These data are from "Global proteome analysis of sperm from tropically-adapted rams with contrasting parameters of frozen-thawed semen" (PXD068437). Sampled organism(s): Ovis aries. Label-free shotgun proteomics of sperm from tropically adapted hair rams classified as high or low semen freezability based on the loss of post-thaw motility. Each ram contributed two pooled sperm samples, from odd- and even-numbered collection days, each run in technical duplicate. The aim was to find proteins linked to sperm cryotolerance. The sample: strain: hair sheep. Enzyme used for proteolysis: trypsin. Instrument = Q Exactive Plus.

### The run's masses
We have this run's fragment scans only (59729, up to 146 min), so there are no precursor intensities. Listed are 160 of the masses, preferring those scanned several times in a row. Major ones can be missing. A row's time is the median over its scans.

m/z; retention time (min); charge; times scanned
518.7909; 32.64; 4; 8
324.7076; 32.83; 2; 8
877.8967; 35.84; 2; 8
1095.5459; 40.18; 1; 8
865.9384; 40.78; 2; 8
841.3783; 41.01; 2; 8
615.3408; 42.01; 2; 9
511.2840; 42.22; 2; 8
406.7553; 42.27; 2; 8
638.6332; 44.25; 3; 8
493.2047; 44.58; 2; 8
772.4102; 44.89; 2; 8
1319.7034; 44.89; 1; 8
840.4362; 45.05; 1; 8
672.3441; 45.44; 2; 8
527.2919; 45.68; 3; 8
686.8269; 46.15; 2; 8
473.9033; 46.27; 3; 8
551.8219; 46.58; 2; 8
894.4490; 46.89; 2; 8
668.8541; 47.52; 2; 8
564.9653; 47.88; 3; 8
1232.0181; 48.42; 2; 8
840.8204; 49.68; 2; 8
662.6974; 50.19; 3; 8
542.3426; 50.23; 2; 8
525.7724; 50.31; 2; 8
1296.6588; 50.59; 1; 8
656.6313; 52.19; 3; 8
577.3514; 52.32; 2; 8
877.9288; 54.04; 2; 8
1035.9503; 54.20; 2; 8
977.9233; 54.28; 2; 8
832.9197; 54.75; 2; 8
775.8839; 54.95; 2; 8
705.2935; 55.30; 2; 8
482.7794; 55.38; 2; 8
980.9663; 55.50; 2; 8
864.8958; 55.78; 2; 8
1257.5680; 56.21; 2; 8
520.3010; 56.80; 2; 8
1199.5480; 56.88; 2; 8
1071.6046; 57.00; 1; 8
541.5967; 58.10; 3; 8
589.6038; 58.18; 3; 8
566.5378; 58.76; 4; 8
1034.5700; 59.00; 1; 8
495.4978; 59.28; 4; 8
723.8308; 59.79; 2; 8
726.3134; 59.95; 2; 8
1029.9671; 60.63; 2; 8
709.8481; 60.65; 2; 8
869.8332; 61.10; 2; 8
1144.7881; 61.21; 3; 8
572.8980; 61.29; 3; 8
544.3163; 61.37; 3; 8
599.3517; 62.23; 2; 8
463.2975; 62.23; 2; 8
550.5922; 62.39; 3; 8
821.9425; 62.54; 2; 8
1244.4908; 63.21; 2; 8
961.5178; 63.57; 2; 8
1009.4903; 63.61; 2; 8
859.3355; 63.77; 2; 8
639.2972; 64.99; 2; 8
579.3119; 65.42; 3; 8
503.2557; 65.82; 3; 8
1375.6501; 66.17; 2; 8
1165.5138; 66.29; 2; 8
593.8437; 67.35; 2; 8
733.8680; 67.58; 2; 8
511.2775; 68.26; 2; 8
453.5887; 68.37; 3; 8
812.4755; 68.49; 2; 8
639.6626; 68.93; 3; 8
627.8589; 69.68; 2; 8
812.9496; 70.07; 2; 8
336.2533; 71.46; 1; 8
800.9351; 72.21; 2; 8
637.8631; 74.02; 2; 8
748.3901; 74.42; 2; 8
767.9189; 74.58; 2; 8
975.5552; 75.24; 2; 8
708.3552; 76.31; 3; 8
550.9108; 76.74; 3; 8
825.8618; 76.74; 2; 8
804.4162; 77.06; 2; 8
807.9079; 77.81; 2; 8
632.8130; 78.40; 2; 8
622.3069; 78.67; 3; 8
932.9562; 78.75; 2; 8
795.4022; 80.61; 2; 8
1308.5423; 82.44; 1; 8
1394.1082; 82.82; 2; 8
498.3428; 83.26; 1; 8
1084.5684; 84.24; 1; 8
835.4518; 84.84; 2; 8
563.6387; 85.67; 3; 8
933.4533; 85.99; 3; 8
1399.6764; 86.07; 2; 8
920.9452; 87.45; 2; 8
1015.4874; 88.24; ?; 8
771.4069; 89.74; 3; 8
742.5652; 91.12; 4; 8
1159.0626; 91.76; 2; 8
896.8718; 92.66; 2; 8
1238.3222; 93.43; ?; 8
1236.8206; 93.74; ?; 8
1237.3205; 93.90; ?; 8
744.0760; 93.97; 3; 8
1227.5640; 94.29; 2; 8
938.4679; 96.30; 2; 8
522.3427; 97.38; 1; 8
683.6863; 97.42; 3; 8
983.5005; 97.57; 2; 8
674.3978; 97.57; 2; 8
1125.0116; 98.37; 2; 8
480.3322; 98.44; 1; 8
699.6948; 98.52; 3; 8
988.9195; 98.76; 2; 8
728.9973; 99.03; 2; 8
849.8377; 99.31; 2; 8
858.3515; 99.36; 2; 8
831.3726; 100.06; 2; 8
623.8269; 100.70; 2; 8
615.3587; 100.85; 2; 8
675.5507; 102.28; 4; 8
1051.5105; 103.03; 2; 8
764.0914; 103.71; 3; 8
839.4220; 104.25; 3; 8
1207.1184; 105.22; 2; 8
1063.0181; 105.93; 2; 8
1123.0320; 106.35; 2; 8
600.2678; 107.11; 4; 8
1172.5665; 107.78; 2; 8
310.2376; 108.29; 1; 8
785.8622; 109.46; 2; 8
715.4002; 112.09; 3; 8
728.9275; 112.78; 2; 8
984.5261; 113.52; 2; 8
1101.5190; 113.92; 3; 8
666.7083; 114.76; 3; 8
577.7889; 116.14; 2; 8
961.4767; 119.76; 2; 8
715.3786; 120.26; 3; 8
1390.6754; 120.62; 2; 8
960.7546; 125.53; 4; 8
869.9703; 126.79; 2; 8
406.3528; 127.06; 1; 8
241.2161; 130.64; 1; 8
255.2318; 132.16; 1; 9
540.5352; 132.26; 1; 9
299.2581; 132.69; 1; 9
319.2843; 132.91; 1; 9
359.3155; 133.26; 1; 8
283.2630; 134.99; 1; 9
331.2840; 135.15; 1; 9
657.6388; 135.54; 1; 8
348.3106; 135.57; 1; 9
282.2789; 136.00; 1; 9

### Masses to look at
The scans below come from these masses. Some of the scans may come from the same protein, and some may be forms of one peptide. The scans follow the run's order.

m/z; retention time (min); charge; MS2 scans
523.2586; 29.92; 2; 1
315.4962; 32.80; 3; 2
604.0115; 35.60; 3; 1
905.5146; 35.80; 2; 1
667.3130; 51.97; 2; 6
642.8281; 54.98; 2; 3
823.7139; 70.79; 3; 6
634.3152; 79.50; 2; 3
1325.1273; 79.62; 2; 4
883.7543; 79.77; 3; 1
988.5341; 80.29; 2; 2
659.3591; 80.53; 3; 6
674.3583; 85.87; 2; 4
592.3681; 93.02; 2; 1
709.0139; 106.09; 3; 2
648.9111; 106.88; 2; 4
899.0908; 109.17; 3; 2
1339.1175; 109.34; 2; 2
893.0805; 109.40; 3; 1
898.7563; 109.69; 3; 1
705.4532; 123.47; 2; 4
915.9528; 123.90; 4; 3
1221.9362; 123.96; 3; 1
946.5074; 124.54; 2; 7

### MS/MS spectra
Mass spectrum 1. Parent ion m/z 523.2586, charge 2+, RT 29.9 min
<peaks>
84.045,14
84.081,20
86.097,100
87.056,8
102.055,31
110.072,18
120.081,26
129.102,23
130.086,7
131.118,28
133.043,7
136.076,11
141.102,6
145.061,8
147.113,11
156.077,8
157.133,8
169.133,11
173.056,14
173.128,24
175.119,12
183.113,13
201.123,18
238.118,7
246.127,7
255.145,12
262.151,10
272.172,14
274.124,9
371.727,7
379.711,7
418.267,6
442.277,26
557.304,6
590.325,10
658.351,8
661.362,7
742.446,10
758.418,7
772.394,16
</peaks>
Possible peptides:
* LC(+57.02)NTDGLPR (confidence 0.99)
Fragment assignments: 86.097 immonium L/I, 87.056 immonium N, 133.043 immonium C(cam), 175.119 y1, 246.127 a2, 255.145 y2-NH3, 272.172 y2, 274.124 b2, 442.277 y4, 557.304 y5, 658.351 y6, 772.394 y7

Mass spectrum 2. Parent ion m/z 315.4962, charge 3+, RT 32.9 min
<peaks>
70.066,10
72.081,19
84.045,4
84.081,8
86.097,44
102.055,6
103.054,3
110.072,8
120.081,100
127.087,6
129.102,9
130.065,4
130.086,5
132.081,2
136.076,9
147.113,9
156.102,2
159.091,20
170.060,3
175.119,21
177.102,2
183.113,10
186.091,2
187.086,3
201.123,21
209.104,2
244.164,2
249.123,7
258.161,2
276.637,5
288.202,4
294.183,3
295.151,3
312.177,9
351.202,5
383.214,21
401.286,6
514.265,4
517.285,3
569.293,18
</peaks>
Possible peptides:
* FEVWAHR (confidence 0.99)
Fragment assignments: 72.081 immonium V, 84.045 immonium E-H2O, 102.055 immonium E, 110.072 immonium H, 120.081 immonium F, 159.091 immonium W, 175.119 y1, 209.104 int. AH, 249.123 a2, 276.637 y4-NH3++, 295.151 y2-NH3, 312.177 y2, 383.214 y3, 569.293 y4

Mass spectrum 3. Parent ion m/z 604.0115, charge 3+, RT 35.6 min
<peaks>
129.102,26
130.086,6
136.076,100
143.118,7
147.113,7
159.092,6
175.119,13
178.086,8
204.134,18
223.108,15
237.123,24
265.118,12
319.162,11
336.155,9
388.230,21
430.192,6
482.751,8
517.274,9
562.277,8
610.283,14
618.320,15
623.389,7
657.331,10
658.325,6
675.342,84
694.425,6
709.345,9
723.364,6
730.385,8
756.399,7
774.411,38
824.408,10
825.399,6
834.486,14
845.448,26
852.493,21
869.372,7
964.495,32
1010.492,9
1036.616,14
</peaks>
Possible peptides:
* KPVLGQAGTLAVGTEGGVR (confidence 0.99)
Fragment assignments: 175.119 y1, 388.230 y4, 517.274 y5, 618.320 y6, 623.389 b6, 657.331 y7-H2O, 675.342 y7, 694.425 b7, 756.399 y8-H2O, 774.411 y8, 834.486 b9-H2O, 845.448 y9, 852.493 b9, 1036.616 b11

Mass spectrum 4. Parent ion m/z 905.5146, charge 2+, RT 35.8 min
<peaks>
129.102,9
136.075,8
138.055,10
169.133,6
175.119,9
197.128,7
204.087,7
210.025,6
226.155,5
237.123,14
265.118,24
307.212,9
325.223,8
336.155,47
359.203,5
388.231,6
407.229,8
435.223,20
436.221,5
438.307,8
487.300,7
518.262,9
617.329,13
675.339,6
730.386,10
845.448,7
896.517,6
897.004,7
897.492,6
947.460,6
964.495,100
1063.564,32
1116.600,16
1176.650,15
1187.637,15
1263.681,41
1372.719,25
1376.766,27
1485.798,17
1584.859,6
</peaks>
Same neutral mass as scan 3, in a different charge state and at about the same time. Shared peaks include that scan's y1, y4, y7 and y9.
Possible peptides:
* KPVLGQAGTLAVGTEGGVR (confidence 0.99)
Fragment assignments: 175.119 y1, 226.155 b2, 307.212 b3-H2O, 325.223 b3, 388.231 y4, 438.307 b4, 675.339 y7, 845.448 y9, 897.004 parent-NH3++, 1116.600 y12, 1187.637 y13, 1372.719 y15, 1485.798 y16, 1584.859 y17
Further peaks fit a co-eluting peptide: TYAVISIVPHGGEKPSR, charge 2, m/z 905.99; its peaks: 265.118 b2, 336.155 b3, 359.203 y3, 435.223 b4, 487.300 y4, 730.386 y7, 964.495 y9, 1063.564 y10, 1176.650 y11, 1263.681 y12, 1376.766 y13

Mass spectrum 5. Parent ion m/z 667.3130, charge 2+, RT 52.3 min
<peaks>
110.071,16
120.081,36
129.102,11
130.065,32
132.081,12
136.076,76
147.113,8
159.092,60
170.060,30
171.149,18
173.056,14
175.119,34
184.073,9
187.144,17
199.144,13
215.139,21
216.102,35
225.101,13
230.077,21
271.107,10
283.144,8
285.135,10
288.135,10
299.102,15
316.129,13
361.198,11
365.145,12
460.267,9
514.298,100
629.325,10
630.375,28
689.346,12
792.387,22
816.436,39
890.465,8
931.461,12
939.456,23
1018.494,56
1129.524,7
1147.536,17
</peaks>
Possible peptides:
* WESDGEGLVWR (confidence 0.99)
Fragment assignments: 159.092 immonium W, 175.119 y1, 288.135 a2, 316.129 b2, 361.198 y2, 460.267 y3, 630.375 y5, 816.436 y7, 931.461 y8, 1018.494 y9, 1129.524 y10-H2O, 1147.536 y10

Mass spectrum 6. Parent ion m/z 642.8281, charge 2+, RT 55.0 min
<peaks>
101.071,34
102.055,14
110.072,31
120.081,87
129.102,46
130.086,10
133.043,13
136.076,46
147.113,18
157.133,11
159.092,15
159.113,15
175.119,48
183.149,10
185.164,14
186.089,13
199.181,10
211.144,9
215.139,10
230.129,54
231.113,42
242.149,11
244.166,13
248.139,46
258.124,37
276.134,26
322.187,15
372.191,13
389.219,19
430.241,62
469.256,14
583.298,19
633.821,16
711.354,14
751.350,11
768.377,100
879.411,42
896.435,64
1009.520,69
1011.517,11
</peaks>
Possible peptides:
* QFLQGQNFFR (confidence 0.99)
Fragment assignments: 101.071 a1, 120.081 immonium F, 175.119 y1, 242.149 int. LQ, 248.139 a2, 258.124 b2-H2O, 276.134 b2, 322.187 y2, 372.191 b3-NH3, 389.219 b3, 469.256 y3, 583.298 y4, 633.821 parent-H2O++, 711.354 y5, 751.350 y6-NH3, 768.377 y6, 879.411 y7-NH3, 896.435 y7, 1009.520 y8

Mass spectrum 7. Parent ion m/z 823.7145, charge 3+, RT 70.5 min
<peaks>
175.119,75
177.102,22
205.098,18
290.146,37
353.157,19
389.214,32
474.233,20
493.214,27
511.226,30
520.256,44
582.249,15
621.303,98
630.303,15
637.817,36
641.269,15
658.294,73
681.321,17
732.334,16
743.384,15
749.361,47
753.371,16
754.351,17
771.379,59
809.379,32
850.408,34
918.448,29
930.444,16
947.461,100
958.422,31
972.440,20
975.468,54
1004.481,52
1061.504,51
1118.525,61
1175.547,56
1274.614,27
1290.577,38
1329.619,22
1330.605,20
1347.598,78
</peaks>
Possible peptides:
* TNHSAFLFGFGDGGGGPTQTMVDR (confidence 0.99)
Fragment assignments: 175.119 y1, 177.102 int. FG-CO, 205.098 int. FG, 290.146 y2, 353.157 b3, 389.214 y3, 474.233 y8++, 493.214 b5-H2O, 511.226 b5, 520.256 y4, 621.303 y5, 630.303 a6, 641.269 b6-NH3, 658.294 b6, 732.334 y6-NH3, 743.384 a7, 749.361 y6, 753.371 b7-H2O, 754.351 b7-NH3, 771.379 b7, 850.408 y7, 918.448 b8, 930.444 y8-NH3, 947.461 y8, 975.468 b9, 1004.481 y9, 1061.504 y10, 1118.525 y11, 1175.547 y12, 1290.577 y13, 1347.598 y14

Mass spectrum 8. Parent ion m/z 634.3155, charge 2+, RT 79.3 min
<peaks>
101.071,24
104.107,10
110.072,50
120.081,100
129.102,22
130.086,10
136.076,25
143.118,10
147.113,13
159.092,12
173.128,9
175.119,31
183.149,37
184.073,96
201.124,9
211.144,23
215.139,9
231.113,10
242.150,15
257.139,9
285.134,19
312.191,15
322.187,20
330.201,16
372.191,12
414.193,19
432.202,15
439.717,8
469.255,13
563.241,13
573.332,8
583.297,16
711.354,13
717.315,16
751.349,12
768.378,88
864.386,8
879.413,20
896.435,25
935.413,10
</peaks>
Relative to scan 6, the neutral mass is about 17.03 Da lighter. Recurring here: that scan's y1, y2, y3, y4, y5, y6 and y7. Shifted by that mass: that scan's b3 to 372.191.
Possible peptides:
* (-17.03)-QFLQGQNFFR (confidence 0.99)
Fragment assignments: 101.071 immonium Q, 120.081 immonium F, 175.119 y1, 231.113 a2, 242.150 int. LQ, 322.187 y2, 372.191 b3, 469.255 y3, 583.297 y4, 711.354 y5, 751.349 y6-NH3, 768.378 y6, 879.413 y7-NH3, 896.435 y7

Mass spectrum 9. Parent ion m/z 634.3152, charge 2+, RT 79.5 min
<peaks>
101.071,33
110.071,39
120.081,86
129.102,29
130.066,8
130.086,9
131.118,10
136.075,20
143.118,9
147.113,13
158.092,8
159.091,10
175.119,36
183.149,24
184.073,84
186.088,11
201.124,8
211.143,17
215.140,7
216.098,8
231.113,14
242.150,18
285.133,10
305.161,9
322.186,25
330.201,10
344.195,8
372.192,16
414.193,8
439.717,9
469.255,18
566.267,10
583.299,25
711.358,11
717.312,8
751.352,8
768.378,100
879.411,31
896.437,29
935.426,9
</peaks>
The same precursor as scan 8 and at about the same time. Recurring here: scan 8's b3, y1, y2, y3, y4, y5, y6 and y7.
Possible peptides:
* (-17.03)-QFLQGQNFFR (confidence 0.99)
Fragment assignments: 101.071 immonium Q, 120.081 immonium F, 158.092 y1-NH3, 175.119 y1, 186.088 int. QG, 231.113 a2, 242.150 int. LQ, 305.161 y2-NH3, 322.186 y2, 344.195 a3, 372.192 b3, 469.255 y3, 566.267 y4-NH3, 583.299 y4, 711.358 y5, 751.352 y6-NH3, 768.378 y6, 879.411 y7-NH3, 896.437 y7

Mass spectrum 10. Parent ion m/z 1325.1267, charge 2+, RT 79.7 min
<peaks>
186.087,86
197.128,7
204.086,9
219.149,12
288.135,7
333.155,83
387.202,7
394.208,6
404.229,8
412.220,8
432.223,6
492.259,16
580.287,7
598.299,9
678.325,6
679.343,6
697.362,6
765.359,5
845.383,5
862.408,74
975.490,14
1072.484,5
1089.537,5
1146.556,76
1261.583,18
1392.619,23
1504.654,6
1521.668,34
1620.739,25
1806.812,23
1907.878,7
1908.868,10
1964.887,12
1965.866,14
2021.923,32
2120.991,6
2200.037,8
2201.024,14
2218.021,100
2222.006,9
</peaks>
Possible peptides:
* GQFVPVGGTWVEMDGNLPSGESMVR (confidence 0.99)
Fragment assignments: 186.087 b2, 197.128 int. VP, 288.135 int. TW, 333.155 b3, 387.202 int. TWV, 404.229 a4, 412.220 int. NLPS, 432.223 b4, 492.259 y4, 598.299 int. PVGGTW, 678.325 y6, 765.359 y7, 845.383 y8-NH3, 862.408 y8, 975.490 y9, 1089.537 y10, 1146.556 y11, 1261.583 y12, 1392.619 y13, 1504.654 y14-NH3, 1521.668 y14, 1620.739 y15, 1806.812 y16, 1907.878 y17, 1908.868 y17 M+1, 1964.887 y18, 2021.923 y19, 2120.991 y20, 2200.037 y21-H2O, 2201.024 y21-NH3, 2218.021 y21

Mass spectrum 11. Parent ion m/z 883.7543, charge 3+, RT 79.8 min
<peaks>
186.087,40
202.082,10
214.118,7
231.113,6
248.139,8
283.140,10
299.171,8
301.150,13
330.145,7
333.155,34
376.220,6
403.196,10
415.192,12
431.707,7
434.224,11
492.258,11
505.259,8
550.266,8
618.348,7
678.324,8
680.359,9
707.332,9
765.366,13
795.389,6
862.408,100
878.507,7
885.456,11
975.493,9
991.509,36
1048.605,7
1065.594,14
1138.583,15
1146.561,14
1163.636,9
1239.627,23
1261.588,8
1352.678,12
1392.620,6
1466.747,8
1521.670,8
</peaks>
Same neutral mass as scan 10, in a different charge state and at about the same time. The peaks in common include scan 10's y6, y7, y8, y9, y11, y12, y13 and y14.
Possible peptides:
* GQFVPVGGTWVEMDGNLPSGESMVR (confidence 0.90)
Fragment assignments: 186.087 b2, 214.118 int. VGG, 333.155 b3, 415.192 b4-NH3, 431.707 y8++, 492.258 y4, 678.324 y6, 765.366 y7, 862.408 y8, 975.493 y9, 1146.561 y11, 1239.627 b12-H2O, 1261.588 y12, 1392.620 y13, 1521.670 y14
Further peaks fit a co-eluting peptide: QFAEENGLLFLEASAK, charge 2, m/z 883.95; its peaks: 376.220 y4, 505.259 y5, 618.348 y6, 1048.605 y10

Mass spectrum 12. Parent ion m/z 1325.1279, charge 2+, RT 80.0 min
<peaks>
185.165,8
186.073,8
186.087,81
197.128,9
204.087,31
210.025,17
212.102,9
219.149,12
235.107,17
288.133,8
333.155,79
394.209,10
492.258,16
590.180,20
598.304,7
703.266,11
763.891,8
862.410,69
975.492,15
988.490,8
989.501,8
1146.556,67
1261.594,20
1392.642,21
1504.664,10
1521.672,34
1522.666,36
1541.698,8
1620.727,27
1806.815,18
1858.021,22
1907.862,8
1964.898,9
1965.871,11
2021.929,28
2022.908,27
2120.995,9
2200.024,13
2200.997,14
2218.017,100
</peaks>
The same neutral mass as scan 11, at another charge and at about the same time. The peaks in common include that scan's b3, y4, y8, y9, y11, y12, y13 and y14.
Possible peptides:
* GQFVPVGGTWVEMDGNLPSGESMVR (confidence 0.99)
Fragment assignments: 186.087 b2, 197.128 int. VP, 288.133 int. TW, 333.155 b3, 492.258 y4, 862.410 y8, 975.492 y9, 1146.556 y11, 1261.594 y12, 1392.642 y13, 1504.664 y14-NH3, 1521.672 y14, 1522.666 y14 M+1, 1620.727 y15, 1806.815 y16, 1907.862 y17, 1964.898 y18, 2021.929 y19, 2120.995 y20, 2200.024 y21-H2O, 2200.997 y21-NH3, 2218.017 y21

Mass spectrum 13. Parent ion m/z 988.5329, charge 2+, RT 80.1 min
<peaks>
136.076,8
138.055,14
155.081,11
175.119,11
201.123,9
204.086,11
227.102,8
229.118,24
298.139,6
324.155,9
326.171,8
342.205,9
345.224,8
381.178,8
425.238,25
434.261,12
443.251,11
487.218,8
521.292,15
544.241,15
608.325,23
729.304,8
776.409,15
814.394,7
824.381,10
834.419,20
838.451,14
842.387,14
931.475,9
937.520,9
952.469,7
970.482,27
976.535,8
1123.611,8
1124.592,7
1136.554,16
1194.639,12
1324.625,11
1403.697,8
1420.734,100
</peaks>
Possible peptides:
* VELTIPEAWVGQEVHLR (confidence 0.99)
Fragment assignments: 175.119 y1, 201.123 a2, 227.102 int. PE, 229.118 b2, 298.139 int. PEA, 342.205 b3, 425.238 b4-H2O, 443.251 b4, 838.451 y7, 937.520 y8, 1123.611 y9, 1194.639 y10, 1403.697 y12-NH3, 1420.734 y12

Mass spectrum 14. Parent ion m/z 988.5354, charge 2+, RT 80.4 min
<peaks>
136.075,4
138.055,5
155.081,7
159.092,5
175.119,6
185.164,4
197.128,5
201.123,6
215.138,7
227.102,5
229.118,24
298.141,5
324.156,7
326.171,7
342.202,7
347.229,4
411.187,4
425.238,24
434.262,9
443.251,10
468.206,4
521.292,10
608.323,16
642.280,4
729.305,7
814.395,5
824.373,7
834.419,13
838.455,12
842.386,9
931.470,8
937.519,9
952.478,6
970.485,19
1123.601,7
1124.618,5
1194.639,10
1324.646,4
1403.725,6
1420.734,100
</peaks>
The same precursor as scan 13 and at about the same time. The peaks in common include scan 13's b3, b4, y1, y7, y8, y9, y10 and y12.
Possible peptides:
* VELTIPEAWVGQEVHLR (confidence 0.99)
Fragment assignments: 159.092 immonium W, 175.119 y1, 197.128 int. LT-H2O, 201.123 a2, 215.138 int. LT, 227.102 int. PE, 229.118 b2, 298.141 int. PEA, 342.202 b3, 425.238 b4-H2O, 443.251 b4, 838.455 y7, 937.519 y8, 1123.601 y9, 1194.639 y10, 1420.734 y12

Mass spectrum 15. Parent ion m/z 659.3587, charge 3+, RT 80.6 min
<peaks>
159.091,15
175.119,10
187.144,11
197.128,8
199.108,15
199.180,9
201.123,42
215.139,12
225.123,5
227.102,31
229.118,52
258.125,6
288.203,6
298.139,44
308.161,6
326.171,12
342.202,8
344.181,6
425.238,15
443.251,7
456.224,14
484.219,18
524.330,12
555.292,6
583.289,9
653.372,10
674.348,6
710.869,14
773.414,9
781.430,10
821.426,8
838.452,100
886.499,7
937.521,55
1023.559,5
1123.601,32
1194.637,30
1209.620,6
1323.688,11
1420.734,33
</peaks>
Same neutral mass as scan 14, in a different charge state and at about the same time. Recurring here: scan 14's b3, b4, y1, y7, y8, y9, y10 and y12.
Possible peptides:
* VELTIPEAWVGQEVHLR (confidence 0.99)
Fragment assignments: 159.091 immonium W, 175.119 y1, 187.144 int. LT-CO, 197.128 int. LT-H2O, 199.108 int. PE-CO, 201.123 a2, 215.139 int. LT, 227.102 int. PE, 229.118 b2, 258.125 int. AW, 288.203 y2, 298.139 int. PEA, 326.171 int. ELT-H2O, 342.202 b3, 344.181 int. ELT, 425.238 b4-H2O, 443.251 b4, 484.219 int. PEAW, 524.330 y4, 583.289 int. PEAWV, 653.372 y5, 710.869 y12++, 781.430 y6, 821.426 y7-NH3, 838.452 y7, 937.521 y8, 1123.601 y9, 1194.637 y10, 1323.688 b12, 1420.734 y12

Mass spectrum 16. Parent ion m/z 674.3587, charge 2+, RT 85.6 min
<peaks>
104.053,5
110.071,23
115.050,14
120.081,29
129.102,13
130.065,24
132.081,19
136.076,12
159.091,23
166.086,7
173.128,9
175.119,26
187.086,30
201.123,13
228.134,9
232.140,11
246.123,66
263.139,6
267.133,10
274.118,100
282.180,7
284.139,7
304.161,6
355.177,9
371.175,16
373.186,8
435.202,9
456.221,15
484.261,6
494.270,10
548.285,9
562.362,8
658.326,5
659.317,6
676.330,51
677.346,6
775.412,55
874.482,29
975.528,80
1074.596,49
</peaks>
Possible peptides:
* SWVTVVQLMER (confidence 0.99)
Fragment assignments: 104.053 immonium M, 159.091 immonium W, 173.128 int. VT-CO, 175.119 y1, 201.123 int. VT, 228.134 int. VQ, 246.123 a2, 274.118 b2, 304.161 y2, 355.177 b3-H2O, 373.186 b3, 435.202 y3, 456.221 b4-H2O, 548.285 y4, 659.317 y5-NH3, 775.412 y6, 874.482 y7, 975.528 y8, 1074.596 y9

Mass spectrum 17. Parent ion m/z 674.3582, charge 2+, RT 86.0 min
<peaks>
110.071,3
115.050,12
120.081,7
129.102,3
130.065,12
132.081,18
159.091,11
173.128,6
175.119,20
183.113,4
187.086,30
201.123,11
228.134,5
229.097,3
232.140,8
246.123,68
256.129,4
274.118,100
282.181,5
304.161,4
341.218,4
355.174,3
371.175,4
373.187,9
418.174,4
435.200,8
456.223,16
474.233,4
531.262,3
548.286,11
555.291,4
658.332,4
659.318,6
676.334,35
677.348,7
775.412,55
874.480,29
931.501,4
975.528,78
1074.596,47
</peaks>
The same precursor as scan 16 and at about the same time. Recurring here: scan 16's y1, y2, y3, y4, y6, y7, y8 and y9.
Possible peptides:
* SWVTVVQLMER (confidence 0.99)
Fragment assignments: 159.091 immonium W, 173.128 int. VT-CO, 175.119 y1, 183.113 int. VT-H2O, 201.123 int. VT, 228.134 int. VQ, 246.123 a2, 274.118 b2, 304.161 y2, 341.218 int. VQL, 355.174 b3-H2O, 373.187 b3, 418.174 y3-NH3, 435.200 y3, 456.223 b4-H2O, 474.233 b4, 531.262 y4-NH3, 548.286 y4, 555.291 b5-H2O, 658.332 y5-H2O, 659.318 y5-NH3, 775.412 y6, 874.480 y7, 975.528 y8, 1074.596 y9

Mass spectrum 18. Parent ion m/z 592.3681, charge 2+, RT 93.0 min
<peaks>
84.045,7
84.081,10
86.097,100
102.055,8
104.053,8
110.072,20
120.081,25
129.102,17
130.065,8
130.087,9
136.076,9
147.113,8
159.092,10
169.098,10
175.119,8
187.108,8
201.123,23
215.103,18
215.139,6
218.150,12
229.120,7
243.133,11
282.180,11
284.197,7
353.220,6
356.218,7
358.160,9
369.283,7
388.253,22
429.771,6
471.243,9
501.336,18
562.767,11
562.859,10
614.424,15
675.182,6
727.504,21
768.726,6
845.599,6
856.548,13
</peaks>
Possible peptides:
* VDLELLLGIAK (confidence 0.99)
Fragment assignments: 84.045 immonium E-H2O, 84.081 immonium K-NH3, 86.097 immonium L/I, 102.055 immonium E, 129.102 y1-H2O, 130.087 y1-NH3, 147.113 y1, 187.108 a2, 201.123 y2-NH3, 215.103 b2, 215.139 int. LE-CO, 218.150 y2, 229.120 int. DL, 243.133 int. LE, 284.197 int. LLG, 356.218 int. LEL, 358.160 int. DLE, 388.253 y4, 471.243 int. DLEL, 501.336 y5, 614.424 y6, 727.504 y7, 856.548 y8

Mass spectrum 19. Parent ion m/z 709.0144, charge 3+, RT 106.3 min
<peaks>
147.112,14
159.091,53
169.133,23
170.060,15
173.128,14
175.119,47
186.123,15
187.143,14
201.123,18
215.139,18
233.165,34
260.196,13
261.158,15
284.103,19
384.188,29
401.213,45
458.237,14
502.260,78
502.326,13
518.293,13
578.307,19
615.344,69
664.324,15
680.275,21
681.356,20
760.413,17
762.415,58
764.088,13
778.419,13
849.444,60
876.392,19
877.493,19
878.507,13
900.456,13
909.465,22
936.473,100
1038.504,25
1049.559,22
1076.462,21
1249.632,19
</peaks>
Possible peptides:
* LFGDSC(+57.02)PVAELSSFLTPER (confidence 0.99)
Fragment assignments: 173.128 int. LS-CO, 175.119 y1, 187.143 int. LT-CO, 201.123 int. LS, 215.139 int. LT, 233.165 a2, 261.158 b2, 384.188 y3-NH3, 401.213 y3, 502.260 y4, 615.344 y5, 680.275 b6, 762.415 y6, 849.444 y7, 876.392 b8, 936.473 y8, 1049.559 y9, 1076.462 b10, 1249.632 y11

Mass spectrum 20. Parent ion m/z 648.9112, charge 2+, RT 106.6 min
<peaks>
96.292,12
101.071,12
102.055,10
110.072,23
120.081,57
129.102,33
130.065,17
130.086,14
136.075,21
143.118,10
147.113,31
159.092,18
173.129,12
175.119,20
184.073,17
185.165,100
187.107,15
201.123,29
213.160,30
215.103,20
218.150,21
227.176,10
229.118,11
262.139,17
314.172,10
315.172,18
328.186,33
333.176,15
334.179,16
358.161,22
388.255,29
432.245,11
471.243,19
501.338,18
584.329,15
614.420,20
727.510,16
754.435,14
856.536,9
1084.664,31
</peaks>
Against scan 18, the neutral mass is about 113.09 Da heavier. Recurring here: that scan's y1, y2, y4, y5, y6 and y7. Moved by the same mass: that scan's b2 to 328.186 (b3 here).
Possible peptides:
* LVDLELLLGIAK (confidence 0.99)
Fragment assignments: 102.055 immonium E, 129.102 y1-H2O, 130.086 y1-NH3, 147.113 y1, 185.165 a2, 187.107 int. VD-CO, 201.123 y2-NH3, 213.160 b2, 215.103 int. VD, 218.150 y2, 227.176 int. LL, 229.118 int. DL, 328.186 b3, 358.161 int. DLE, 388.255 y4, 471.243 int. DLEL, 501.338 y5, 614.420 y6, 727.510 y7, 1084.664 y10

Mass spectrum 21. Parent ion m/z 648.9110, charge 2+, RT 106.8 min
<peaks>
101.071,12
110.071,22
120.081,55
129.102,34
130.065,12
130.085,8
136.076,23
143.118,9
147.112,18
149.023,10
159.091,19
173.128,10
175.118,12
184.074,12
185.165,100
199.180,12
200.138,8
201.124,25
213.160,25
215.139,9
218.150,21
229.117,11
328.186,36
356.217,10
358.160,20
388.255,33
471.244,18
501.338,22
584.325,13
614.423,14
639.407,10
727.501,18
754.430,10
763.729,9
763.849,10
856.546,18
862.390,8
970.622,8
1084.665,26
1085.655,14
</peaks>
Same precursor as scan 20 and at about the same time. The peaks in common include scan 20's b3, y1, y2, y4, y5, y6, y7 and y10.
Possible peptides:
* LVDLELLLGIAK (confidence 0.99)
Fragment assignments: 129.102 y1-H2O, 130.085 y1-NH3, 147.112 y1, 185.165 a2, 200.138 y2-H2O, 201.124 y2-NH3, 213.160 b2, 218.150 y2, 229.117 int. DL, 328.186 b3, 356.217 int. LEL, 358.160 int. DLE, 388.255 y4, 471.244 int. DLEL, 501.338 y5, 614.423 y6, 727.501 y7, 856.546 y8, 1084.665 y10

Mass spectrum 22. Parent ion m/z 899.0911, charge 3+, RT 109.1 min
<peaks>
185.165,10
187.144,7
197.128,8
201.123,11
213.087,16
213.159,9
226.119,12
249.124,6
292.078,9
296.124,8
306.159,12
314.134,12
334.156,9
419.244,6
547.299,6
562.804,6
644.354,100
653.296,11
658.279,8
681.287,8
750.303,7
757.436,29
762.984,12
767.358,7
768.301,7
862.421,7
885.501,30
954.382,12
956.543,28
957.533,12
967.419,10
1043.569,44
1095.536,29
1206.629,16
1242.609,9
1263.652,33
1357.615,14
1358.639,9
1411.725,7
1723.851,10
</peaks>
Possible peptides:
* MC(+57.02)SEFW(+15.99)LPDTFGYSAQLPQIMR selected as M+2 (confidence 0.80)
* M(+15.99)C(+57.02)SEFWLPDTFGYSAQLPQIMR selected as M+2 (confidence 0.05)
* another sequence or form (confidence 0.15)
These differ only in where the modification sits.
Fragment assignments under the best match: 213.087 int. PD, 226.119 int. PQ, 249.124 int. TF, 292.078 b2, 296.124 int. PDT-H2O, 306.159 y2, 314.134 int. PDT, 419.244 y3, 547.299 y4, 644.354 y5, 681.287 int. PDTFGY, 757.436 y6, 862.421 y15++, 885.501 y7, 956.543 y8, 1043.569 y9, 1206.629 y10, 1263.652 y11, 1723.851 y15

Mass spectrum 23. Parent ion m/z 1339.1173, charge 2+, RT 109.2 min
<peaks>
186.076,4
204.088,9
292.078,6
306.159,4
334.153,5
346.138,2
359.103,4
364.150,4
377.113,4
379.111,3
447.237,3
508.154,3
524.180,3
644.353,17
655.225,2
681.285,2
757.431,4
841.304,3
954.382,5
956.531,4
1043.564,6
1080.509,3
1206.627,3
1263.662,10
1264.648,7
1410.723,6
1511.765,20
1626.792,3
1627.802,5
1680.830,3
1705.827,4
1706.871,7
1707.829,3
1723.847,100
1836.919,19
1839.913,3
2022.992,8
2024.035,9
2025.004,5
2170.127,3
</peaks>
Possible peptides:
* MC(+57.02)SEFWLPDTFGYSAQLPQIMR (confidence 0.99)
Fragment assignments: 292.078 b2, 306.159 y2, 334.153 int. FW, 346.138 int. SEF-H2O, 359.103 int. C(+57.02)SE-H2O, 364.150 int. SEF, 377.113 int. C(+57.02)SE, 379.111 b3, 447.237 int. FWL, 508.154 b4, 524.180 int. C(+57.02)SEF, 644.353 y5, 655.225 b5, 681.285 int. PDTFGY, 757.431 y6, 841.304 b6, 954.382 b7, 956.531 y8, 1043.564 y9, 1206.627 y10, 1263.662 y11, 1410.723 y12, 1511.765 y13, 1626.792 y14, 1627.802 y14 M+1, 1705.827 y15-H2O, 1723.847 y15, 1836.919 y16, 2022.992 y17

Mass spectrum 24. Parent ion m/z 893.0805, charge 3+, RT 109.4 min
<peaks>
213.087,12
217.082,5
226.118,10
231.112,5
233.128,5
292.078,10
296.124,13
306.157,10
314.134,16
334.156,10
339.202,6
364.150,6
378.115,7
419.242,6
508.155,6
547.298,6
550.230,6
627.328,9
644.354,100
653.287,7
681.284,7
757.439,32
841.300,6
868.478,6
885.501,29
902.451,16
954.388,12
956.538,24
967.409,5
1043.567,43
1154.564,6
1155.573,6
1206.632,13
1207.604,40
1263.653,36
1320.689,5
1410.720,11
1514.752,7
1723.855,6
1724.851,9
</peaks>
The same neutral mass as scan 23, at another charge and at about the same time. Shared peaks include that scan's y5, y6, y8, y9, y10, y11, y12 and y15.
Possible peptides:
* MC(+57.02)SEFWLPDTFGYSAQLPQIMR (confidence 0.99)
Fragment assignments: 213.087 int. PD, 217.082 int. SE, 226.118 int. PQ, 292.078 b2, 296.124 int. PDT-H2O, 306.157 y2, 314.134 int. PDT, 334.156 int. FW, 339.202 int. QLP, 364.150 int. SEF, 419.242 y3, 508.155 b4, 547.298 y4, 550.230 int. SEFW, 627.328 y5-NH3, 644.354 y5, 681.284 int. PDTFGY, 757.439 y6, 841.300 b6, 868.478 y7-NH3, 885.501 y7, 954.388 b7, 956.538 y8, 1043.567 y9, 1206.632 y10, 1263.653 y11, 1410.720 y12, 1723.855 y15, 1724.851 y15 M+1

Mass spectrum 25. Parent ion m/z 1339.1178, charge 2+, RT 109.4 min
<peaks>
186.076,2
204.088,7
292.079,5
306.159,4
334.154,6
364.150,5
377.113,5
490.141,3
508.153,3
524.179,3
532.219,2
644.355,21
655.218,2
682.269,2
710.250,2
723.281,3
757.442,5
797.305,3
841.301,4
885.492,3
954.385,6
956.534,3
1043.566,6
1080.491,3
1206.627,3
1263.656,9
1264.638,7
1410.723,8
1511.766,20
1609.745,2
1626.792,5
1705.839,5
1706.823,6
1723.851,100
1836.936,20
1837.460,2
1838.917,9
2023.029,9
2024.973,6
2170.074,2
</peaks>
Same precursor as scan 23 and at about the same time. Shared peaks include that scan's y10, y11, y12, y13, y14, y15, y16 and y17.
Possible peptides:
* MC(+57.02)SEFWLPDTFGYSAQLPQIMR (confidence 0.99)
Fragment assignments: 292.079 b2, 306.159 y2, 334.154 int. FW, 364.150 int. SEF, 377.113 int. C(+57.02)SE, 490.141 b4-H2O, 508.153 b4, 524.179 int. C(+57.02)SEF, 644.355 y5, 655.218 b5, 757.442 y6, 841.301 b6, 885.492 y7, 954.385 b7, 956.534 y8, 1043.566 y9, 1206.627 y10, 1263.656 y11, 1410.723 y12, 1511.766 y13, 1626.792 y14, 1705.839 y15-H2O, 1706.823 y15-NH3, 1723.851 y15, 1836.936 y16, 2023.029 y17, 2170.074 y18

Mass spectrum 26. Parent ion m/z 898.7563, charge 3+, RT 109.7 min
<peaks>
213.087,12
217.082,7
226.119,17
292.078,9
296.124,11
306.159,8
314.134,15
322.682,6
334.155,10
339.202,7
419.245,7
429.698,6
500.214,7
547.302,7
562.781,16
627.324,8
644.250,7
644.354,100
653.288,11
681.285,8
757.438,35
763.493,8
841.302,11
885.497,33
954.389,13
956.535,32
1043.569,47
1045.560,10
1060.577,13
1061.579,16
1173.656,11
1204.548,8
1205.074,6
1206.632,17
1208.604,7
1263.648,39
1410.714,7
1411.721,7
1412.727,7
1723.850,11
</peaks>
Possible peptides:
* MC(+57.02)SEFWLP(+15.99)DTFGYSAQLPQIMR selected as M+1 (confidence 0.80)
* MC(+57.02)SEFW(+15.99)LPDTFGYSAQLPQIMR selected as M+1 (confidence 0.05)
These differ only in where the modification sits.
Fragment assignments under the best match: 217.082 int. SE, 226.119 int. PQ, 292.078 b2, 306.159 y2, 322.682 y5++, 334.155 int. FW, 339.202 int. QLP, 419.245 y3, 547.302 y4, 627.324 y5-NH3, 644.354 y5, 757.438 y6, 841.302 b6, 885.497 y7, 954.389 b7, 956.535 y8, 1043.569 y9, 1206.632 y10, 1263.648 y11, 1410.714 y12, 1411.721 y12 M+1, 1412.727 y12 M+2

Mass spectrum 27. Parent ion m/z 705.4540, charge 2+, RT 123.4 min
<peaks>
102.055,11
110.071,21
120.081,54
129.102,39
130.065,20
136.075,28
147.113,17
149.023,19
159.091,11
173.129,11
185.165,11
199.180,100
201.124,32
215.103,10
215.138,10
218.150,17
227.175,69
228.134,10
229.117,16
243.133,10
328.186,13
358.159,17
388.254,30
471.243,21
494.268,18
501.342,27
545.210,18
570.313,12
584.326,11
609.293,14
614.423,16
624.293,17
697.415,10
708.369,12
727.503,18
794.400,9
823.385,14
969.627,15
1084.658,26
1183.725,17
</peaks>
Relative to scan 20, the neutral mass is about 113.09 Da heavier. Shared peaks include that scan's y1, y2, y4, y5, y6, y7 and y10.
Possible peptides:
* LLVDLELLLGIAK (confidence 0.99)
Fragment assignments: 102.055 immonium E, 129.102 y1-H2O, 147.113 y1, 199.180 a2, 201.124 y2-NH3, 215.103 int. VD, 215.138 int. LE-CO, 218.150 y2, 227.175 b2, 229.117 int. DL, 243.133 int. LE, 328.186 int. LVD, 358.159 int. DLE, 388.254 y4, 471.243 int. DLEL, 501.342 y5, 614.423 y6, 727.503 y7, 969.627 y9, 1084.658 y10, 1183.725 y11

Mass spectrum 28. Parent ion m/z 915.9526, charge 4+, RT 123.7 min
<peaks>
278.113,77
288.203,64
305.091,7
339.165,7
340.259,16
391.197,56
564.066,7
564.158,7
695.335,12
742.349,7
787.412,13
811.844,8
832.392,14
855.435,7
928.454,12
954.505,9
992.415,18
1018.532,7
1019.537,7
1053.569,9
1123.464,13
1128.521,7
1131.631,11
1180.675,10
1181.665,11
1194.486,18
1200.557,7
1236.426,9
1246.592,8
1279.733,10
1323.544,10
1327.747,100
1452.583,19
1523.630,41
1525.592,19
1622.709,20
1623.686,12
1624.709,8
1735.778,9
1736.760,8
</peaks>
Possible peptides:
* LLLLTQFHDVVTGSC(+57.02)IQLVAEEAMC(+57.02)HYEDIR (confidence 0.90)
Fragment assignments: 288.203 y2, 305.091 int. GSC(+57.02), 339.165 y5-H2O++, 340.259 b3, 695.335 y5, 811.844 y13++, 832.392 y6, 954.505 b17-H2O++, 992.415 y7, 1123.464 y8, 1180.675 b10, 1194.486 y9, 1279.733 b11, 1323.544 y10, 1452.583 y11, 1523.630 y12, 1622.709 y13, 1735.778 y14

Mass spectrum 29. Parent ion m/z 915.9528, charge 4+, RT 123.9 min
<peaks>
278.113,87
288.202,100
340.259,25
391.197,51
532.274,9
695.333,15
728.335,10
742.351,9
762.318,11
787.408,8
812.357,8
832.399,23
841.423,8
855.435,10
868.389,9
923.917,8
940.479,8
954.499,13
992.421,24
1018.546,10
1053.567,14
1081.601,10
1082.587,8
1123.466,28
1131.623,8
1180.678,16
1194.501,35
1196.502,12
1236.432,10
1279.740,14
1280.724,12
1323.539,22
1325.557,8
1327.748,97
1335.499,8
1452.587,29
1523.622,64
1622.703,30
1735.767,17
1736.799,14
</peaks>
The same precursor as scan 28 and at about the same time. Shared peaks include that scan's y7, y8, y9, y10, y11, y12, y13 and y14.
Possible peptides:
* LLLLTQFHDVVTGSC(+57.02)IQLVAEEAMC(+57.02)HYEDIR (confidence 0.99)
Fragment assignments: 288.202 y2, 340.259 b3, 532.274 y4, 695.333 y5, 762.318 y12++, 832.399 y6, 868.389 y14++, 923.917 y15-NH3++, 954.499 b17-H2O++, 992.421 y7, 1081.601 b9, 1123.466 y8, 1180.678 b10, 1194.501 y9, 1279.740 b11, 1323.539 y10, 1452.587 y11, 1523.622 y12, 1622.703 y13, 1735.767 y14

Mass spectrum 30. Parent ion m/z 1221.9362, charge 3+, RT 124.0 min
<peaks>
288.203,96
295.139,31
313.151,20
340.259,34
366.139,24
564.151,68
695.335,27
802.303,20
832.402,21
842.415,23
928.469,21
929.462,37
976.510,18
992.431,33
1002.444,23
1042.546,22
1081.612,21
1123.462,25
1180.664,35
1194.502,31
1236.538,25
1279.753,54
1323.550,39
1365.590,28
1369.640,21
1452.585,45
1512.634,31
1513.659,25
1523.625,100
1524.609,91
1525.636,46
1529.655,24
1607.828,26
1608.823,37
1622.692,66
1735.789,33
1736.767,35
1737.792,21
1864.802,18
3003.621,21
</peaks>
Possible peptides:
* LLLLTQFHDVVTGSC(+57.02)IQLVAEEAMC(+57.02)HYEDIR selected as M+3 (confidence 0.98)
Fragment assignments: 288.203 y2, 340.259 b3, 695.335 y5, 832.402 y6, 992.431 y7, 1081.612 b9, 1123.462 y8, 1180.664 b10, 1194.502 y9, 1279.753 b11, 1323.550 y10, 1452.585 y11, 1523.625 y12, 1622.692 y13, 1735.789 y14

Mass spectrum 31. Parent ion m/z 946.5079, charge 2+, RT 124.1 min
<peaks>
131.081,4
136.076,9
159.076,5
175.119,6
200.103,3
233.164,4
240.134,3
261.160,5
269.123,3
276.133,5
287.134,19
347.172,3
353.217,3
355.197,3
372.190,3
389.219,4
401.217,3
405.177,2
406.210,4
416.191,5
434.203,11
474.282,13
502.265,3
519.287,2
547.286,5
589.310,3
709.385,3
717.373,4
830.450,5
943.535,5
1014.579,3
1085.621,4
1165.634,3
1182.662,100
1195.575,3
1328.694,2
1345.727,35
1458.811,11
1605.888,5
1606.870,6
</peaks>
Possible peptides:
* SAQFLYPAALLQDLWR (confidence 0.99)
Fragment assignments: 131.081 a2, 136.076 immonium Y, 159.076 b2, 175.119 y1, 200.103 int. AQ, 233.164 int. FL-CO, 240.134 int. PAA, 261.160 int. FL, 269.123 b3-H2O, 276.133 int. QF, 287.134 b3, 347.172 int. AQF, 353.217 int. PAAL, 389.219 int. QFL, 406.210 a4, 416.191 b4-H2O, 434.203 b4, 474.282 y3, 547.286 b5, 589.310 y4, 717.373 y5, 830.450 y6, 943.535 y7, 1014.579 y8, 1165.634 y10-NH3, 1182.662 y10, 1328.694 y11-NH3, 1345.727 y11, 1458.811 y12, 1605.888 y13

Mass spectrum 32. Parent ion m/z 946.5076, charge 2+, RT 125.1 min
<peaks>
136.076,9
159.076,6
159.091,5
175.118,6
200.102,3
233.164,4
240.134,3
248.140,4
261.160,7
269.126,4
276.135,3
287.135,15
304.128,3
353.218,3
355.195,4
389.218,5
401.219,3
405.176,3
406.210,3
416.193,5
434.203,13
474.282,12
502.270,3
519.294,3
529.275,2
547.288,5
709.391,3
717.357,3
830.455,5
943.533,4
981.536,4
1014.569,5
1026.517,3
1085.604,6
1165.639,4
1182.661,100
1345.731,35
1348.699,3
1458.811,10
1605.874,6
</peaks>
Same precursor as scan 31. The peaks in common include that scan's y3, y6, y7, y8, y10, y11, y12 and y13.
Possible peptides:
* SAQFLYPAALLQDLWR (confidence 0.99)
Fragment assignments: 136.076 immonium Y, 159.076 b2, 159.091 immonium W, 175.118 y1, 200.102 int. AQ, 233.164 int. FL-CO, 240.134 int. PAA, 248.140 int. QF-CO, 261.160 int. FL, 269.126 b3-H2O, 276.135 int. QF, 287.135 b3, 353.218 int. PAAL, 389.218 int. QFL, 406.210 a4, 416.193 b4-H2O, 434.203 b4, 474.282 y3, 519.294 a5, 529.275 b5-H2O, 547.288 b5, 830.455 y6, 943.533 y7, 1014.569 y8, 1085.604 y9, 1165.639 y10-NH3, 1182.661 y10, 1345.731 y11, 1458.811 y12, 1605.874 y13

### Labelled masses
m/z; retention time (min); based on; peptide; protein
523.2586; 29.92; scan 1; LC(+57.02)NTDGLPR; MAN2C1
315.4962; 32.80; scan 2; FEVWAHR; MAN2C1
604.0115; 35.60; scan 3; KPVLGQAGTLAVGTEGGVR; MAN2C1
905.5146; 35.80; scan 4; KPVLGQAGTLAVGTEGGVR; MAN2C1
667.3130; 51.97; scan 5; WESDGEGLVWR; MAN2C1
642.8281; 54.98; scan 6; QFLQGQNFFR; MAN2C1
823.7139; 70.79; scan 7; TNHSAFLFGFGDGGGGPTQTMVDR; MAN2C1
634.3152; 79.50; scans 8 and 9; (-17.03)-QFLQGQNFFR; MAN2C1
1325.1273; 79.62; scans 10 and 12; GQFVPVGGTWVEMDGNLPSGESMVR; MAN2C1
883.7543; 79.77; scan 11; GQFVPVGGTWVEMDGNLPSGESMVR; MAN2C1
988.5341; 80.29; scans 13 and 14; VELTIPEAWVGQEVHLR; MAN2C1
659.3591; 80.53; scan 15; VELTIPEAWVGQEVHLR; MAN2C1
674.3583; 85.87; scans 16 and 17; SWVTVVQLMER; MAN2C1
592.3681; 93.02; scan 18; VDLELLLGIAK; MAN2C1
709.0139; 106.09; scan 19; LFGDSC(+57.02)PVAELSSFLTPER; MAN2C1
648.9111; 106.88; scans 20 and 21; LVDLELLLGIAK; MAN2C1
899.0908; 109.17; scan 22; MC(+57.02)SEFW(+15.99)LPDTFGYSAQLPQIMR selected as M+2 (site uncertain); MAN2C1
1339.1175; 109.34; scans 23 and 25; MC(+57.02)SEFWLPDTFGYSAQLPQIMR; MAN2C1
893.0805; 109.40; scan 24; MC(+57.02)SEFWLPDTFGYSAQLPQIMR; MAN2C1
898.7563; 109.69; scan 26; MC(+57.02)SEFWLP(+15.99)DTFGYSAQLPQIMR selected as M+1 (site uncertain); MAN2C1
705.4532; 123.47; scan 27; LLVDLELLLGIAK; MAN2C1
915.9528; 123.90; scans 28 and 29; LLLLTQFHDVVTGSC(+57.02)IQLVAEEAMC(+57.02)HYEDIR; MAN2C1
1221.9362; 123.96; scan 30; LLLLTQFHDVVTGSC(+57.02)IQLVAEEAMC(+57.02)HYEDIR selected as M+3; MAN2C1
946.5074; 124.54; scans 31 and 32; SAQFLYPAALLQDLWR; MAN2C1

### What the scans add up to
- Scans 1, 2, 3, 4, 5, 6, 7, 8, 9, 10, 11, 12, 13, 14, 15, 16, 17, 18, 19, 20, 21, 22, 23, 24, 25, 26, 27, 28, 29, 30, 31 and 32: 16 peptides of Mannosidase alpha class 2C member 1 (MAN2C1, A0AC11CFF1). These scans cover residues 36-54, 85-112, 189-201, 280-290, 325-359, 365-386, 453-476, 480-488, 555-601, 751-769 and 849-855 of its 1041 residues.